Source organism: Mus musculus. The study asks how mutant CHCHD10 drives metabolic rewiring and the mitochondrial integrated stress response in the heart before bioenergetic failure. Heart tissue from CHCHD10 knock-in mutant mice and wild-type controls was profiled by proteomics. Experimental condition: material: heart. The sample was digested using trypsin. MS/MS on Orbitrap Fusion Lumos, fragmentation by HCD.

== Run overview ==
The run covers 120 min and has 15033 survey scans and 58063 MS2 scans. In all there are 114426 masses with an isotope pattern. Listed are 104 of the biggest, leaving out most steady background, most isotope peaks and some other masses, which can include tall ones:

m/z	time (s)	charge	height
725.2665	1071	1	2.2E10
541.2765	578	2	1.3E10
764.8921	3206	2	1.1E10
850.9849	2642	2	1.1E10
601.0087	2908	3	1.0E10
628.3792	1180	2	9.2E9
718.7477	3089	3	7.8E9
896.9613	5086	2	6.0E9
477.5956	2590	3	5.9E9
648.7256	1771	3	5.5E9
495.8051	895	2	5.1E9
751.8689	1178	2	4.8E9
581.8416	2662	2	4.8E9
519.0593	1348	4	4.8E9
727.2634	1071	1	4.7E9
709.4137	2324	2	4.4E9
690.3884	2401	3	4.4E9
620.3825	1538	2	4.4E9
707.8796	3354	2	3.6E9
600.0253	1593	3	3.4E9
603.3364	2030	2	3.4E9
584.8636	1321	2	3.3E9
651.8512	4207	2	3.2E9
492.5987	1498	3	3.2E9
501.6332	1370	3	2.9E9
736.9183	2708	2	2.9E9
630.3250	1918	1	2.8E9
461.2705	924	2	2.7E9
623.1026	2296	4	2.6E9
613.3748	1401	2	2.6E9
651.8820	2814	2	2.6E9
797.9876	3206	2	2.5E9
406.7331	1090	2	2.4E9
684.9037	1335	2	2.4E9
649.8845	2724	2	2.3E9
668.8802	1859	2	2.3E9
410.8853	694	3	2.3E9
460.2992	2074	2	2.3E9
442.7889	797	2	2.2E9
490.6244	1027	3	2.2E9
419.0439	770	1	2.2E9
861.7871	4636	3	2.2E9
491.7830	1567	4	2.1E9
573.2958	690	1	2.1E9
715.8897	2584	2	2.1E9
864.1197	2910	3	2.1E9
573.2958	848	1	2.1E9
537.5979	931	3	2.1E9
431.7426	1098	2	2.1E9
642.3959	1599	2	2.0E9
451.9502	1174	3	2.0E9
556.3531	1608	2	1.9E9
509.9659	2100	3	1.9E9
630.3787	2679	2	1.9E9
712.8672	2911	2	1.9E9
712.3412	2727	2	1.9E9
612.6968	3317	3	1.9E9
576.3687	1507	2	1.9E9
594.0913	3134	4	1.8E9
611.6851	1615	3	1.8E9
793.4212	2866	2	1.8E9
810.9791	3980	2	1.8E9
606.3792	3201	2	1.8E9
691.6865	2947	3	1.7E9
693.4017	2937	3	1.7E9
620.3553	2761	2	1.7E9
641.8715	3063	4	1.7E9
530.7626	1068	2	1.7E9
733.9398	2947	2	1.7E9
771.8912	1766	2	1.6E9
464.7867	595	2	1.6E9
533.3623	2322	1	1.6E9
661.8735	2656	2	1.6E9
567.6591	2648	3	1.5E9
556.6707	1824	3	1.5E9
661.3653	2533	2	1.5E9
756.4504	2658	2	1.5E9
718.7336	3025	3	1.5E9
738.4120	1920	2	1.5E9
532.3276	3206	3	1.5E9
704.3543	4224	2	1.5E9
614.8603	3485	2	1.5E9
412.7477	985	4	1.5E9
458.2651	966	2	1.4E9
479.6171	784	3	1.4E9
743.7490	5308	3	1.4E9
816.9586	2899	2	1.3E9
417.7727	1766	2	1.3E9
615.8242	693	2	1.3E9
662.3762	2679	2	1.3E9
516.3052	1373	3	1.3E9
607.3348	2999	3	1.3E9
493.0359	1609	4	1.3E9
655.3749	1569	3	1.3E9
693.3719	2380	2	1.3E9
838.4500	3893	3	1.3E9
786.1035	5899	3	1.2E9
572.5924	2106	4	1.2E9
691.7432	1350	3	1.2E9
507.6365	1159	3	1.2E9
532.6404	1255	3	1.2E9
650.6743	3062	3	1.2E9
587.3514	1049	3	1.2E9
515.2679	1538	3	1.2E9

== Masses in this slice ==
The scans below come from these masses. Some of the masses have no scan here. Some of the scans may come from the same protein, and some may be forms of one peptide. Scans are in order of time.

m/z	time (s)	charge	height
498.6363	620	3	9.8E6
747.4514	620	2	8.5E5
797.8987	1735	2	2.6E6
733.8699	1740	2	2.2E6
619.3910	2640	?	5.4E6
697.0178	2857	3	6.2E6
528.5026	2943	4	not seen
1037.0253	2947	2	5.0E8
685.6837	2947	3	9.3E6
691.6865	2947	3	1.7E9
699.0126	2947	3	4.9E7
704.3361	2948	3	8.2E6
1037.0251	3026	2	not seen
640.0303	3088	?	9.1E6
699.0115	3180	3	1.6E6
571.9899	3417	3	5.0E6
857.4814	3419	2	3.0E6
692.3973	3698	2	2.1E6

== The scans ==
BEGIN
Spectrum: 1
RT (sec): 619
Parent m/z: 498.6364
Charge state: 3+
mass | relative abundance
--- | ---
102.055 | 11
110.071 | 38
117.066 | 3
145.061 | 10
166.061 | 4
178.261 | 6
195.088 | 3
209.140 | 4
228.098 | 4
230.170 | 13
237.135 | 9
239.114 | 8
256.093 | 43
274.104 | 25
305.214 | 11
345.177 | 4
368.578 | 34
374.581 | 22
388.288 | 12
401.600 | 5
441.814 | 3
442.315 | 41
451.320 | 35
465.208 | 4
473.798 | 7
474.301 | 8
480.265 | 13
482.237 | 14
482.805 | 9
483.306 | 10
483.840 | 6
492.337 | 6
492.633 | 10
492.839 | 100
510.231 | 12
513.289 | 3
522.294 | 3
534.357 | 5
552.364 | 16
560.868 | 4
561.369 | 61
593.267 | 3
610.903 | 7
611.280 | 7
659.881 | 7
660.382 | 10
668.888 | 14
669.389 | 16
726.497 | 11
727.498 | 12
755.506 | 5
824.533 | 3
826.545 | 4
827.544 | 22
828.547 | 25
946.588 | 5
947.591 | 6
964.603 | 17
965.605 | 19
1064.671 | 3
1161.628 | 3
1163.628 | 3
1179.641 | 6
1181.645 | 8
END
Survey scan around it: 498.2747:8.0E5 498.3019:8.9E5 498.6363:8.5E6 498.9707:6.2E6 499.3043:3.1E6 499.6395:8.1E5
What each peak is: 492.839 (y3^2+); 561.369 (y4^2+); 256.093 (b3-18); 442.315 (y2^2+); 110.071 (Imm-H); 451.320 (y1); 274.104 (b3); 552.364 (y4-18^2+); 482.237 (a5); 510.231 (b5); 305.214 (intact tag); 102.055 (Imm-E); 492.633 (parent-18^3+); 145.061 (b2); 237.135 (int. VH); 239.114 (int. HT); 610.903 (y5^2+); 611.280 (b6); 534.357 (int. TK[TMTpro]); 209.140 (int. VH-28); 513.289 (b7-18^2+); 593.267 (b6-18); 522.294 (b7^2+); 117.066 (a2)
Candidates, best first:
#1 GSEVHTK[TMTpro]K[TMTpro] | secure

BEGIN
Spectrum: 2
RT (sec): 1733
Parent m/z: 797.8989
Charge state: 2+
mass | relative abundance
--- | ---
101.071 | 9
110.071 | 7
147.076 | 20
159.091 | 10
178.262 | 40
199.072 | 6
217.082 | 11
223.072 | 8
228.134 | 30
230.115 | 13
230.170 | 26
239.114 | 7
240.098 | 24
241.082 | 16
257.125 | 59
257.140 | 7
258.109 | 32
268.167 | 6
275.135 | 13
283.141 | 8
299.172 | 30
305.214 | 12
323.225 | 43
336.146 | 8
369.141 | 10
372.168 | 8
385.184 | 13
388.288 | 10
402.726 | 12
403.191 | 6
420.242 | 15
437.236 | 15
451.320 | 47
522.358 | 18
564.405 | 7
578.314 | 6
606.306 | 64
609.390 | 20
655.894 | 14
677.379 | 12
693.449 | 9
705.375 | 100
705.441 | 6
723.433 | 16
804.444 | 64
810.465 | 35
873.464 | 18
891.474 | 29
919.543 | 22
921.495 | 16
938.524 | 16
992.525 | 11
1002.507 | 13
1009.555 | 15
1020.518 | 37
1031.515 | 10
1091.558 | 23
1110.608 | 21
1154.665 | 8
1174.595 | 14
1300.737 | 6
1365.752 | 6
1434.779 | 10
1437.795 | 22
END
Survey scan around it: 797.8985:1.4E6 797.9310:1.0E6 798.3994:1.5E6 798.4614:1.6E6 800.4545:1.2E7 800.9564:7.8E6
What each peak is: 705.375 (b4); 606.306 (b3); 804.444 (b5); 257.125 (y2-18); 1020.518 (b7); 258.109 (y2-17); 891.474 (b6); 1091.558 (b8); 147.076 (y1); 873.464 (b6-18); 420.242 (b1); 1174.595 (b9-18); 1002.507 (b7-18); 275.135 (y2); 385.184 (y3-18); 305.214 (intact tag); 677.379 (a4); 992.525 (a7); 101.071 (Imm-Q); 403.191 (y3); 578.314 (a3)
Candidates, best first:
#1 [TMTpro]-DGEVVSEATQQQ | secure

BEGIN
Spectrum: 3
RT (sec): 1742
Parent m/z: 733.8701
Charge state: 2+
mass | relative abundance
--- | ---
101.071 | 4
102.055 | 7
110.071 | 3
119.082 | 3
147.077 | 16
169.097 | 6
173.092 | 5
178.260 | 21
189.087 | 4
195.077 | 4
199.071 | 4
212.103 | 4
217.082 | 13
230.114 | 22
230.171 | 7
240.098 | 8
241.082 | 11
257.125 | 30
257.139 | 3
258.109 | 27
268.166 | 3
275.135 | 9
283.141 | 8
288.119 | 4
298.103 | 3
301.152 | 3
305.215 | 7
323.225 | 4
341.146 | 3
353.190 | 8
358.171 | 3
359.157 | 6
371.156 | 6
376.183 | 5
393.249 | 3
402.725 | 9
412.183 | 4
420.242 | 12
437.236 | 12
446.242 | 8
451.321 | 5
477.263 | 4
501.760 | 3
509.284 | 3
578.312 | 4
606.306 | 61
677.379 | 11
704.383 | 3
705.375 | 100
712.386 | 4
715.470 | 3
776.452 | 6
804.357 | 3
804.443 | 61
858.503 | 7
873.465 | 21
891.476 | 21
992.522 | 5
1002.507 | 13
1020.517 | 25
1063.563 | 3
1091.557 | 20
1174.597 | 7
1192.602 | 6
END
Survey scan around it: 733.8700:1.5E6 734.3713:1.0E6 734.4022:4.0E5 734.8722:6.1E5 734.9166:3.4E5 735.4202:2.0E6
Relative to scan 2, the neutral mass is about 128.06 Da lighter. The peaks in common include that scan's b3, b4, b5, b6, b7, b8, y1 and y2.
What each peak is: 705.375 (b4); 606.306 (b3); 804.443 (b5); 257.125 (y2-18); 258.109 (y2-17); 1020.517 (b7); 230.114 (int. TQ); 891.476 (b6); 873.465 (b6-18); 1091.557 (b8); 147.077 (y1); 1002.507 (b7-18); 217.082 (int. SE); 420.242 (b1); 677.379 (a4); 275.135 (y2); 283.141 (int. ATQ-18); 1174.597 (b9-18); 102.055 (Imm-E); 305.215 (intact tag); 359.157 (y3-17); 776.452 (a5); 1192.602 (b9); 992.522 (a7); 173.092 (int. AT); 376.183 (y3); 288.119 (int. SEA); 199.071 (int. SE-18); 212.103 (int. TQ-18); 101.071 (Imm-Q); 578.312 (a3); 477.263 (b2); 189.087 (int. SE-28); 301.152 (int. ATQ); 1063.563 (a8); 358.171 (y3-18)
Candidates, best first:
#1 [TMTpro]-DGEVVSEATQQ | secure

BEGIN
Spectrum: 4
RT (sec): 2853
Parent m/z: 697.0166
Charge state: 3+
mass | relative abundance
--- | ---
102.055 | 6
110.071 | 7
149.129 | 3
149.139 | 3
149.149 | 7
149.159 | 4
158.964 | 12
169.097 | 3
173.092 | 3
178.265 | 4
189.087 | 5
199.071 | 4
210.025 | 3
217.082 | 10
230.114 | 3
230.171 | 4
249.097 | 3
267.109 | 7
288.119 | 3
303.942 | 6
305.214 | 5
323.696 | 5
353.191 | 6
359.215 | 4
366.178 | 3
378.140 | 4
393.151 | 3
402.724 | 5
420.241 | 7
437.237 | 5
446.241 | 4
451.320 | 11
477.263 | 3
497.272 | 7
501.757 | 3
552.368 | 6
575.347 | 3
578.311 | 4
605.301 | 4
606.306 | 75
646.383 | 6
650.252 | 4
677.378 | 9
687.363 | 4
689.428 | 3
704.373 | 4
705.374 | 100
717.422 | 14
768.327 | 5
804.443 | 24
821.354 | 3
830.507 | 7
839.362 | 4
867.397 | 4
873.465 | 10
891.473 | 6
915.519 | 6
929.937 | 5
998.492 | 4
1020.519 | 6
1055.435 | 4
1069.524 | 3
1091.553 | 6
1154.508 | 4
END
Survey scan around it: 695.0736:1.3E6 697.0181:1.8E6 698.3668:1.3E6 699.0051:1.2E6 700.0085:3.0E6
What each peak is: -
Candidates, best first: no confident match

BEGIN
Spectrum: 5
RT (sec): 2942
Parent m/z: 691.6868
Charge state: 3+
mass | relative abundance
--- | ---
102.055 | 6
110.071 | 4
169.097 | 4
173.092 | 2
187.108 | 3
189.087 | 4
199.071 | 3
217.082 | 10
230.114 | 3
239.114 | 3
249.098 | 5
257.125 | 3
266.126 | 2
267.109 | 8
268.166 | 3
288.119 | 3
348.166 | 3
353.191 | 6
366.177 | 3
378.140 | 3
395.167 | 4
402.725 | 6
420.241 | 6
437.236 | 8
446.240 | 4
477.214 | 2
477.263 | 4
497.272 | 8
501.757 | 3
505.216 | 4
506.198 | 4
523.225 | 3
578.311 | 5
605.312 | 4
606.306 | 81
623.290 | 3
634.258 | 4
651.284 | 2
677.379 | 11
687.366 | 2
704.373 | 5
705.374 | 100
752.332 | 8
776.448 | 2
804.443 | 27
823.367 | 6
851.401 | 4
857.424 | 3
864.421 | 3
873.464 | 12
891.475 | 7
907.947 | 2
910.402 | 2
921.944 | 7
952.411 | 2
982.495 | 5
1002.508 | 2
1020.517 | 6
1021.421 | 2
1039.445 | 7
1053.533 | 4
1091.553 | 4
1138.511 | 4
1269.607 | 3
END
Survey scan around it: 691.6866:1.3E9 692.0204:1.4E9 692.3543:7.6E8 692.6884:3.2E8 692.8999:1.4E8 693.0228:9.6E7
Against scan 2, the neutral mass is about 478.26 Da heavier. Shared peaks include that scan's b1, b3, b4, b5, b6, b7 and b8.
What each peak is: 705.374 (b4); 606.306 (b3); 804.443 (b5); 873.464 (b6-18); 677.379 (a4); 217.082 (int. SE); 267.109 (int. HE); 497.272 (y4); 921.944 (b14^2+); 891.475 (b6); 420.241 (b1); 1020.517 (b7); 102.055 (Imm-E); 982.495 (y8); 578.311 (a3); 249.098 (int. HE-18); 477.263 (b2); 110.071 (Imm-H); 169.097 (int. VS-18); 395.167 (int. QHE); 1091.553 (b8); 1053.533 (y9); 189.087 (int. SE-28); 857.424 (b13^2+); 366.177 (int. HEV); 1269.607 (y11); 230.114 (int. TQ); 257.125 (int. QQ); 199.071 (int. SE-18); 288.119 (int. SEA); 239.114 (int. HE-28); 348.166 (int. HEV-18); 523.225 (int. QQHE); 187.108 (int. VS); 864.421 (y7-17); 687.366 (b4-18); 266.126 (int. QH); 173.092 (int. AT); 776.448 (a5); 1002.508 (b7-18)
Candidates, best first:
#1 [TMTpro]-DGEVVSEATQQQHEVL | secure

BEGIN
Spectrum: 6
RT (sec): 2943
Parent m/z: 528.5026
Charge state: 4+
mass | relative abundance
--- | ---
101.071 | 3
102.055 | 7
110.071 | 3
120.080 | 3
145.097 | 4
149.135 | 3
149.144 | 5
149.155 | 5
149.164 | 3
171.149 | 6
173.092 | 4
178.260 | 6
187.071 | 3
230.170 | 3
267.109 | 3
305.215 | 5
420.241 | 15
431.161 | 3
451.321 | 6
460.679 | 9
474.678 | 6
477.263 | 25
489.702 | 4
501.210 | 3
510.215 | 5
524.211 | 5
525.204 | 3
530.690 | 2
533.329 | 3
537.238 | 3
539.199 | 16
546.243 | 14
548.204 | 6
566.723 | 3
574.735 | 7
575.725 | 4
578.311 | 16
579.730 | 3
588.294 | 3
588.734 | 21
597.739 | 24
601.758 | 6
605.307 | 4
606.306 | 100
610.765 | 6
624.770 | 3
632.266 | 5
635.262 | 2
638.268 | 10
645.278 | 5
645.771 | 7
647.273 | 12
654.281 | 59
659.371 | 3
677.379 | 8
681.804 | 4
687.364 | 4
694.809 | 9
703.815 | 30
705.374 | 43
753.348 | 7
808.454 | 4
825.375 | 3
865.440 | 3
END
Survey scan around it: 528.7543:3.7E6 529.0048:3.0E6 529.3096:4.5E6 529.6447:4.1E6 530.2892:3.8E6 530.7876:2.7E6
What each peak is: 606.306 (b3); 654.281 (y11^2+); 705.374 (b4); 703.815 (y12^2+); 477.263 (b2); 578.311 (a3); 420.241 (b1); 546.243 (y9^2+); 694.809 (y12-18^2+); 677.379 (a4); 102.055 (Imm-E); 645.771 (y11-17^2+); 753.348 (y13^2+); 610.765 (y10^2+); 601.758 (y10-18^2+); 305.215 (intact tag); 145.097 (int. AT-28); 687.364 (b4-18); 173.092 (int. AT); 588.294 (b3-18); 101.071 (Imm-Q); 110.071 (Imm-H); 537.238 (y9-18^2+); 187.071 (int. GE)
Candidates, best first:
#1 [TMTpro]-DGEVVSEATQQQHEVL and a calcium ion in place of two protons (+37.947 Da), position not fixed by the fragments | uncertain

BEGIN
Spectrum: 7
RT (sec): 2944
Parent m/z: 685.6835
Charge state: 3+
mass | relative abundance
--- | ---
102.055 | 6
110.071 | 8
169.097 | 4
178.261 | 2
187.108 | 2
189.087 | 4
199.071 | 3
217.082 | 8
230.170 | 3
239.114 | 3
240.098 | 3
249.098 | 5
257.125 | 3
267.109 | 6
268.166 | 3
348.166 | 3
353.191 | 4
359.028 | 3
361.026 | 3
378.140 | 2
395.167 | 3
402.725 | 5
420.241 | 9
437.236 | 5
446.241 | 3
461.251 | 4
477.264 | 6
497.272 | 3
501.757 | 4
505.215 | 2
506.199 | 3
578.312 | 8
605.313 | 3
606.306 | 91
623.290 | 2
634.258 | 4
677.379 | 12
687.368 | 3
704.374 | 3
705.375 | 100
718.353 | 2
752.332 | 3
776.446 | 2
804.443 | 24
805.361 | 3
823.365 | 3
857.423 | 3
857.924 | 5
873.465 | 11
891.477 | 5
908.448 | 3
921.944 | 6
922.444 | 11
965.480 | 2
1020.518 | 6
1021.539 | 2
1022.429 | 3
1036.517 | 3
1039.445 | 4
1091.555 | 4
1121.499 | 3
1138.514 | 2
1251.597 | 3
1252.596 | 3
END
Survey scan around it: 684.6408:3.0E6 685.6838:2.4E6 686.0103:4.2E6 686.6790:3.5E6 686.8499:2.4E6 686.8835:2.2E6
Relative to scan 5, this peptide measures about 18.01 Da lighter. Recurring here: that scan's b2, b3, b4, b5, b6, b7, b8 and b13^2+. Moved by the same mass: that scan's y11 to 1251.597.
What each peak is: 705.375 (b4); 606.306 (b3); 804.443 (b5); 677.379 (a4); 873.465 (b6-18); 420.241 (b1); 217.082 (int. SE); 578.312 (a3); 110.071 (Imm-H); 102.055 (Imm-E); 477.264 (b2); 1020.518 (b7); 891.477 (b6); 249.098 (int. HE[Dehydrated]); 857.924 (b13^2+ 13C); 461.251 (y4-18); 1091.555 (b8); 189.087 (int. SE-28); 169.097 (int. VS-18); 1252.596 (y11 13C); 348.166 (int. HE[Dehydrated]V); 257.125 (int. QQ); 857.423 (b13^2+); 199.071 (int. SE-18); 687.368 (b4-18); 1251.597 (y11); 718.353 (y6-17); 187.108 (int. VS); 505.215 (int. QQHE[Dehydrated]); 776.446 (a5)
Candidates, best first:
#1 [TMTpro]-DGEVVSEATQQQHE[Dehydrated]VL | uncertain

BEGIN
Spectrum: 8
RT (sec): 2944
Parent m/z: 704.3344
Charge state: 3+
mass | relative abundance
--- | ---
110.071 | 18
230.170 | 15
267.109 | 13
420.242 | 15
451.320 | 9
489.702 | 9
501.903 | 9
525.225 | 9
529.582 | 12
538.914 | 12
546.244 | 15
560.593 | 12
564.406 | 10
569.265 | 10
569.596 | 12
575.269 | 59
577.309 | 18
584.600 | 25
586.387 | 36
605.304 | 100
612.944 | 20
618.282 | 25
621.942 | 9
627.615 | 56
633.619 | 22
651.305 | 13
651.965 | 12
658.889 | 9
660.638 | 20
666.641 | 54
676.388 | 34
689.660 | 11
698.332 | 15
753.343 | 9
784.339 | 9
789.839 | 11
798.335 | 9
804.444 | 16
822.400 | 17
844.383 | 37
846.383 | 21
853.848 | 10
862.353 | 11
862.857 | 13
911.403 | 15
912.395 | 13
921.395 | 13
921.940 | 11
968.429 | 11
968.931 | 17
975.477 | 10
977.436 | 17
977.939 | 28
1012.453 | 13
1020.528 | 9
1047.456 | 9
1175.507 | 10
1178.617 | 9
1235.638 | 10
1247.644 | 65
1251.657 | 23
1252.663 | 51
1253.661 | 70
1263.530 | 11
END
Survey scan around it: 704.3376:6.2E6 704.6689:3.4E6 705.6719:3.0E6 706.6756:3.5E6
What each peak is: -
Candidates, best first: no reliable match

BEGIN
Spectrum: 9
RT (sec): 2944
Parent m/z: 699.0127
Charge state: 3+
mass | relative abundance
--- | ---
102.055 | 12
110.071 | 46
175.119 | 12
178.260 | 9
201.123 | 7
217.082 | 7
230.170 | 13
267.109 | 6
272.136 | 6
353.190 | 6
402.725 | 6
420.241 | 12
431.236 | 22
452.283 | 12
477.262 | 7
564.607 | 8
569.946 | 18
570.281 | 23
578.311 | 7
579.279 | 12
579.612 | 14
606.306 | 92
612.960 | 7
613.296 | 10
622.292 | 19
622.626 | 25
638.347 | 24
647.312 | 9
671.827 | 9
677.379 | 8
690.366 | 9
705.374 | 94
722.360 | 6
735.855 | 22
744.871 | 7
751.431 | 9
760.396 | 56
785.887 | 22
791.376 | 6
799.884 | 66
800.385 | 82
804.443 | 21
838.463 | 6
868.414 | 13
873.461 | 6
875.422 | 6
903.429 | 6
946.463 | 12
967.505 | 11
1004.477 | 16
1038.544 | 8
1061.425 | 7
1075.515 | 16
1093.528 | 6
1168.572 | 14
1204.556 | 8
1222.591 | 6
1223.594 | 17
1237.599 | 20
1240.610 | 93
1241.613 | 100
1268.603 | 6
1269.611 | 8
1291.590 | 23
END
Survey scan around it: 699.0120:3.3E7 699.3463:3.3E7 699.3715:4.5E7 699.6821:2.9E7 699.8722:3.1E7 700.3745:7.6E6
Relative to scan 5, this peptide measures about 21.98 Da heavier. Shared peaks include scan 5's b1, b2, b3, b4 and b5. Shifted by that mass: scan 5's y8 to 1004.477, y9 to 1075.515, y11 to 1291.590.
What each peak is: 705.374 (b4); 606.306 (b3); 110.071 (Imm-H); 1291.590 (y11); 804.443 (b5); 1075.515 (y9); 1004.477 (y8); 102.055 (Imm-E); 420.241 (b1); 647.312 (y5); 1204.556 (y10); 677.379 (a4); 477.262 (b2); 578.311 (a3); 903.429 (y7); 873.461 (b6-18)
Candidates, best first:
#1 [TMTpro]-DGEVVSEATQQQHEVL with a sodium ion in place of a proton (+21.982 Da) (unlocalised) | probable

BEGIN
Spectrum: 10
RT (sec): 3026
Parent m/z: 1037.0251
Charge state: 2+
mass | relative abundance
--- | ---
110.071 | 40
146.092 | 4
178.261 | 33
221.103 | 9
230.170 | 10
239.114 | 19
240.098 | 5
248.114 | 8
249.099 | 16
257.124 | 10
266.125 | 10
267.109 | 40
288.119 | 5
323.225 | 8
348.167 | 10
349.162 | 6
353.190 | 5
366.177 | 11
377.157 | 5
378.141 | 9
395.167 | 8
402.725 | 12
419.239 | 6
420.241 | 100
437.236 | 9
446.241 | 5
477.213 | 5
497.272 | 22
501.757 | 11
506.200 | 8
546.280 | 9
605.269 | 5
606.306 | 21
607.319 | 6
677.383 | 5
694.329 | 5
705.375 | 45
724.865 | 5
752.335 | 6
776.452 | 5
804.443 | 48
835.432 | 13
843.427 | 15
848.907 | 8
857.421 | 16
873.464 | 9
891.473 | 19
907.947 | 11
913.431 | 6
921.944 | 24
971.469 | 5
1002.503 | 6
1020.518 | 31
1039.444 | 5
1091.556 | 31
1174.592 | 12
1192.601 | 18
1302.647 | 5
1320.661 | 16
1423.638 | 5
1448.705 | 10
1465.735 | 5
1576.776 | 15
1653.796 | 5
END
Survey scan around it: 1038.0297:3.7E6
Same neutral mass as scan 5, in a different charge state. Shared peaks include scan 5's b4, b5, b6, b7, b8, b13^2+, b14^2+ and y4.
What each peak is: 420.241 (b1); 804.443 (b5); 705.375 (b4); 110.071 (Imm-H); 267.109 (int. HE); 1091.556 (b8); 1020.518 (b7); 921.944 (b14^2+); 497.272 (y4); 606.306 (b3); 239.114 (int. HE-28); 891.473 (b6); 1192.601 (b9); 1320.661 (b10); 249.099 (int. HE-18); 857.421 (b13^2+); 1576.776 (b12); 1174.592 (b9-18); 366.177 (int. HEV); 348.167 (int. HEV-18); 257.124 (int. QQ); 266.125 (int. QH); 873.464 (b6-18); 395.167 (int. QHE); 848.907 (b13-17^2+); 913.431 (b14-17^2+); 607.319 (y5-18); 1002.503 (b7-18); 1653.796 (y15); 1302.647 (b10-18); 288.119 (int. SEA); 377.157 (int. QHE-18); 776.452 (a5); 971.469 (b15^2+); 677.383 (a4)
Candidates, best first:
#1 [TMTpro]-DGEVVSEATQQQHEVL | secure

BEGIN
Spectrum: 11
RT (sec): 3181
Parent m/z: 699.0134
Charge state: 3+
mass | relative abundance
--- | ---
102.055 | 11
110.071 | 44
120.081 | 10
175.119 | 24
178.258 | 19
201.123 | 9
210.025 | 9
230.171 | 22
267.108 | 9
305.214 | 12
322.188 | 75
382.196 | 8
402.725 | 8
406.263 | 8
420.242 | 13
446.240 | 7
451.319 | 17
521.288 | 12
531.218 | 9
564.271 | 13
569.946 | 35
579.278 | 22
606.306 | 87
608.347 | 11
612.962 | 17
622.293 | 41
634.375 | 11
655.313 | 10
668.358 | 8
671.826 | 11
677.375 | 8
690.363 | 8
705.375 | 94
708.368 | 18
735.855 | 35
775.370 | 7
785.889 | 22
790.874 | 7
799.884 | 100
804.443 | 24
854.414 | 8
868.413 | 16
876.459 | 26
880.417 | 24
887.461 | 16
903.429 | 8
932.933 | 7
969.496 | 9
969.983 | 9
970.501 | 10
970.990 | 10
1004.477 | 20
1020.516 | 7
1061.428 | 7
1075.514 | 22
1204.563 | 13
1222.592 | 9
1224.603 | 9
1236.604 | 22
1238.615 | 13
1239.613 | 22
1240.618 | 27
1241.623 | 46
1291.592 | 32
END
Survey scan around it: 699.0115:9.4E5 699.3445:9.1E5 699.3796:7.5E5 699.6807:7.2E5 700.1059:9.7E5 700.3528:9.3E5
Same precursor as scan 9, but 4 min later. The peaks in common include scan 9's b3, b4, b5, y7, y8, y9, y10 and y11.
What each peak is: 705.375 (b4); 606.306 (b3); 110.071 (Imm-H); 1291.592 (y11); 804.443 (b5); 1075.514 (y9); 1004.477 (y8); 1204.563 (y10); 420.242 (b1); 305.214 (intact tag); 102.055 (Imm-E); 382.196 (y3); 677.375 (a4); 903.429 (y7); 1020.516 (b7); 775.370 (y6); 932.933 (b14^2+)
Candidates, best first:
#1 [TMTpro]-DGEVVSEATQQQHEVL with a sodium ion in place of a proton (+21.982 Da); the site is not settled | probable

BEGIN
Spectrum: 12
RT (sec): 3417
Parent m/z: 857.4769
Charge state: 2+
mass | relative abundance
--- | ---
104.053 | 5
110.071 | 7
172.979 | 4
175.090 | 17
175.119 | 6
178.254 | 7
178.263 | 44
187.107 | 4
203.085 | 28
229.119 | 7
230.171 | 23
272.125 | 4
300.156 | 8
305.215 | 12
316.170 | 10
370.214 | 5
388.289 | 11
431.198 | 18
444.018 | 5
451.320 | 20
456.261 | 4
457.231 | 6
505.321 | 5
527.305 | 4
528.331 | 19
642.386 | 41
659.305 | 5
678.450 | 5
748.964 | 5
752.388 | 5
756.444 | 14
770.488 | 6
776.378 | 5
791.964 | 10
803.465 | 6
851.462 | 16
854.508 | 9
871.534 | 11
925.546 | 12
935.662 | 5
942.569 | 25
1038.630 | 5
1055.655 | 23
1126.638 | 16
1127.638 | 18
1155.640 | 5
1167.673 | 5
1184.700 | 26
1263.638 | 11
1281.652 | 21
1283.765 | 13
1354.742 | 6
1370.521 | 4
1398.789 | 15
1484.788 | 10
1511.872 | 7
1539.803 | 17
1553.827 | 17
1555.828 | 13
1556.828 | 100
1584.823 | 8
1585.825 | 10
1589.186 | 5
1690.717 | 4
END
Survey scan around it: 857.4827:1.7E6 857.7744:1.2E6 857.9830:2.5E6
What each peak is: 642.386 (y8^2+); 203.085 (b2); 1184.700 (y7); 942.569 (y5); 1055.655 (y6); 451.320 (y1); 528.331 (y6^2+); 431.198 (b4); 175.090 (a2); 1398.789 (y9); 756.444 (y10^2+); 1283.765 (y8); 305.215 (intact tag); 925.546 (y5-17); 1263.638 (b11); 871.534 (y4); 316.170 (b3); 791.964 (y11^2+); 854.508 (y4-17); 300.156 (int. ALD); 1511.872 (y10); 229.119 (int. LD); 457.231 (int. LDVE); 770.488 (y3); 659.305 (b6); 1167.673 (y7-17); 104.053 (Imm-M); 1038.630 (y6-17)
Candidates, best first:
#1 MALDVEIATYRK[TMTpro] | secure

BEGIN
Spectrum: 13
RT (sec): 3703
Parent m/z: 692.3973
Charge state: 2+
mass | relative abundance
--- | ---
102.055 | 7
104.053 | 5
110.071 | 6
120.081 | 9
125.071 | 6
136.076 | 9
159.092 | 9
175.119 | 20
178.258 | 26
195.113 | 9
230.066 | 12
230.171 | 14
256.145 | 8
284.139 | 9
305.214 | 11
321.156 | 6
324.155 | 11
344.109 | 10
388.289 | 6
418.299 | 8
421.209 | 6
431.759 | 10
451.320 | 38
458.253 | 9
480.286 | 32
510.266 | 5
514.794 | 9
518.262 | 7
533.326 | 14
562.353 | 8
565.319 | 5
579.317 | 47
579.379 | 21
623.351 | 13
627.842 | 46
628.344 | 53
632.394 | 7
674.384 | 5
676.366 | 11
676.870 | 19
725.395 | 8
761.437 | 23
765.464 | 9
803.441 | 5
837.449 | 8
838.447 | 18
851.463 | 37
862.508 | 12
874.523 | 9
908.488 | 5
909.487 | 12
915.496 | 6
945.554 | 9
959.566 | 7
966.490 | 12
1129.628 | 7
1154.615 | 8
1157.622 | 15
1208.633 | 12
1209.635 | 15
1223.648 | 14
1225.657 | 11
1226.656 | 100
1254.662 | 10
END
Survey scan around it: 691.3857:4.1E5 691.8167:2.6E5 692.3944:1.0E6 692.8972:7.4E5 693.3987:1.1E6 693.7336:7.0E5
What each peak is: 851.463 (y7); 761.437 (b4); 175.119 (y1); 533.326 (b2); 623.351 (y5); 966.490 (y8); 305.214 (intact tag); 136.076 (Imm-Y); 874.523 (b5); 945.554 (b6); 418.299 (b1); 102.055 (Imm-E); 632.394 (b3); 321.156 (y2-17); 510.266 (y4)
Candidates, best first:
#1 [TMTpro]-LDVEIATYR | secure

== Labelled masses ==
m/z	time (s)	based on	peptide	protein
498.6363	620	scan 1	GSEVHTK[TMTpro]K[TMTpro]	Des
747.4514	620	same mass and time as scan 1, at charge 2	GSEVHTK[TMTpro]K[TMTpro]	Des
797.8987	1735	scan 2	[TMTpro]-DGEVVSEATQQQ	Des
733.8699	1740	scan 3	[TMTpro]-DGEVVSEATQQ	Des
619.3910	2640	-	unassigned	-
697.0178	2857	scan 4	unassigned	-
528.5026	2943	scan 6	[TMTpro]-DGEVVSEATQQQHEVL, carrying a calcium ion in place of two protons (+37.947 Da) at an undetermined site (only a guess)	Des, if the peptide is right
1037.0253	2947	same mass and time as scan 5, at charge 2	[TMTpro]-DGEVVSEATQQQHEVL	Des
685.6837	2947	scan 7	[TMTpro]-DGEVVSEATQQQHE[Dehydrated]VL (uncertain)	Des, if the peptide is right
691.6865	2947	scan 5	[TMTpro]-DGEVVSEATQQQHEVL	Des
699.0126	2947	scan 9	[TMTpro]-DGEVVSEATQQQHEVL + a sodium ion in place of a proton (+21.982 Da) (site open)	Des
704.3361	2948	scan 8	unassigned	-
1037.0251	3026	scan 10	[TMTpro]-DGEVVSEATQQQHEVL	Des
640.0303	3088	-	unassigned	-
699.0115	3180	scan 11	[TMTpro]-DGEVVSEATQQQHEVL + a sodium ion in place of a proton (+21.982 Da) (site open)	Des
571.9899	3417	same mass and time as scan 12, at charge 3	MALDVEIATYRK[TMTpro]	Des
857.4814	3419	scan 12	MALDVEIATYRK[TMTpro]	Des
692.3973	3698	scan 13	[TMTpro]-LDVEIATYR	Des (or a close relative)

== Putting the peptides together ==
- Scans 1, 2, 3, 5, 9, 10, 11, 12 and 13: 6 peptides of Desmin (Des, P31001). These scans cover residues 395-406, 436-443 and 454-469 of its 469 residues. 1 of the peptides could also come from a close relative. Scans 6 and 7 may belong here too.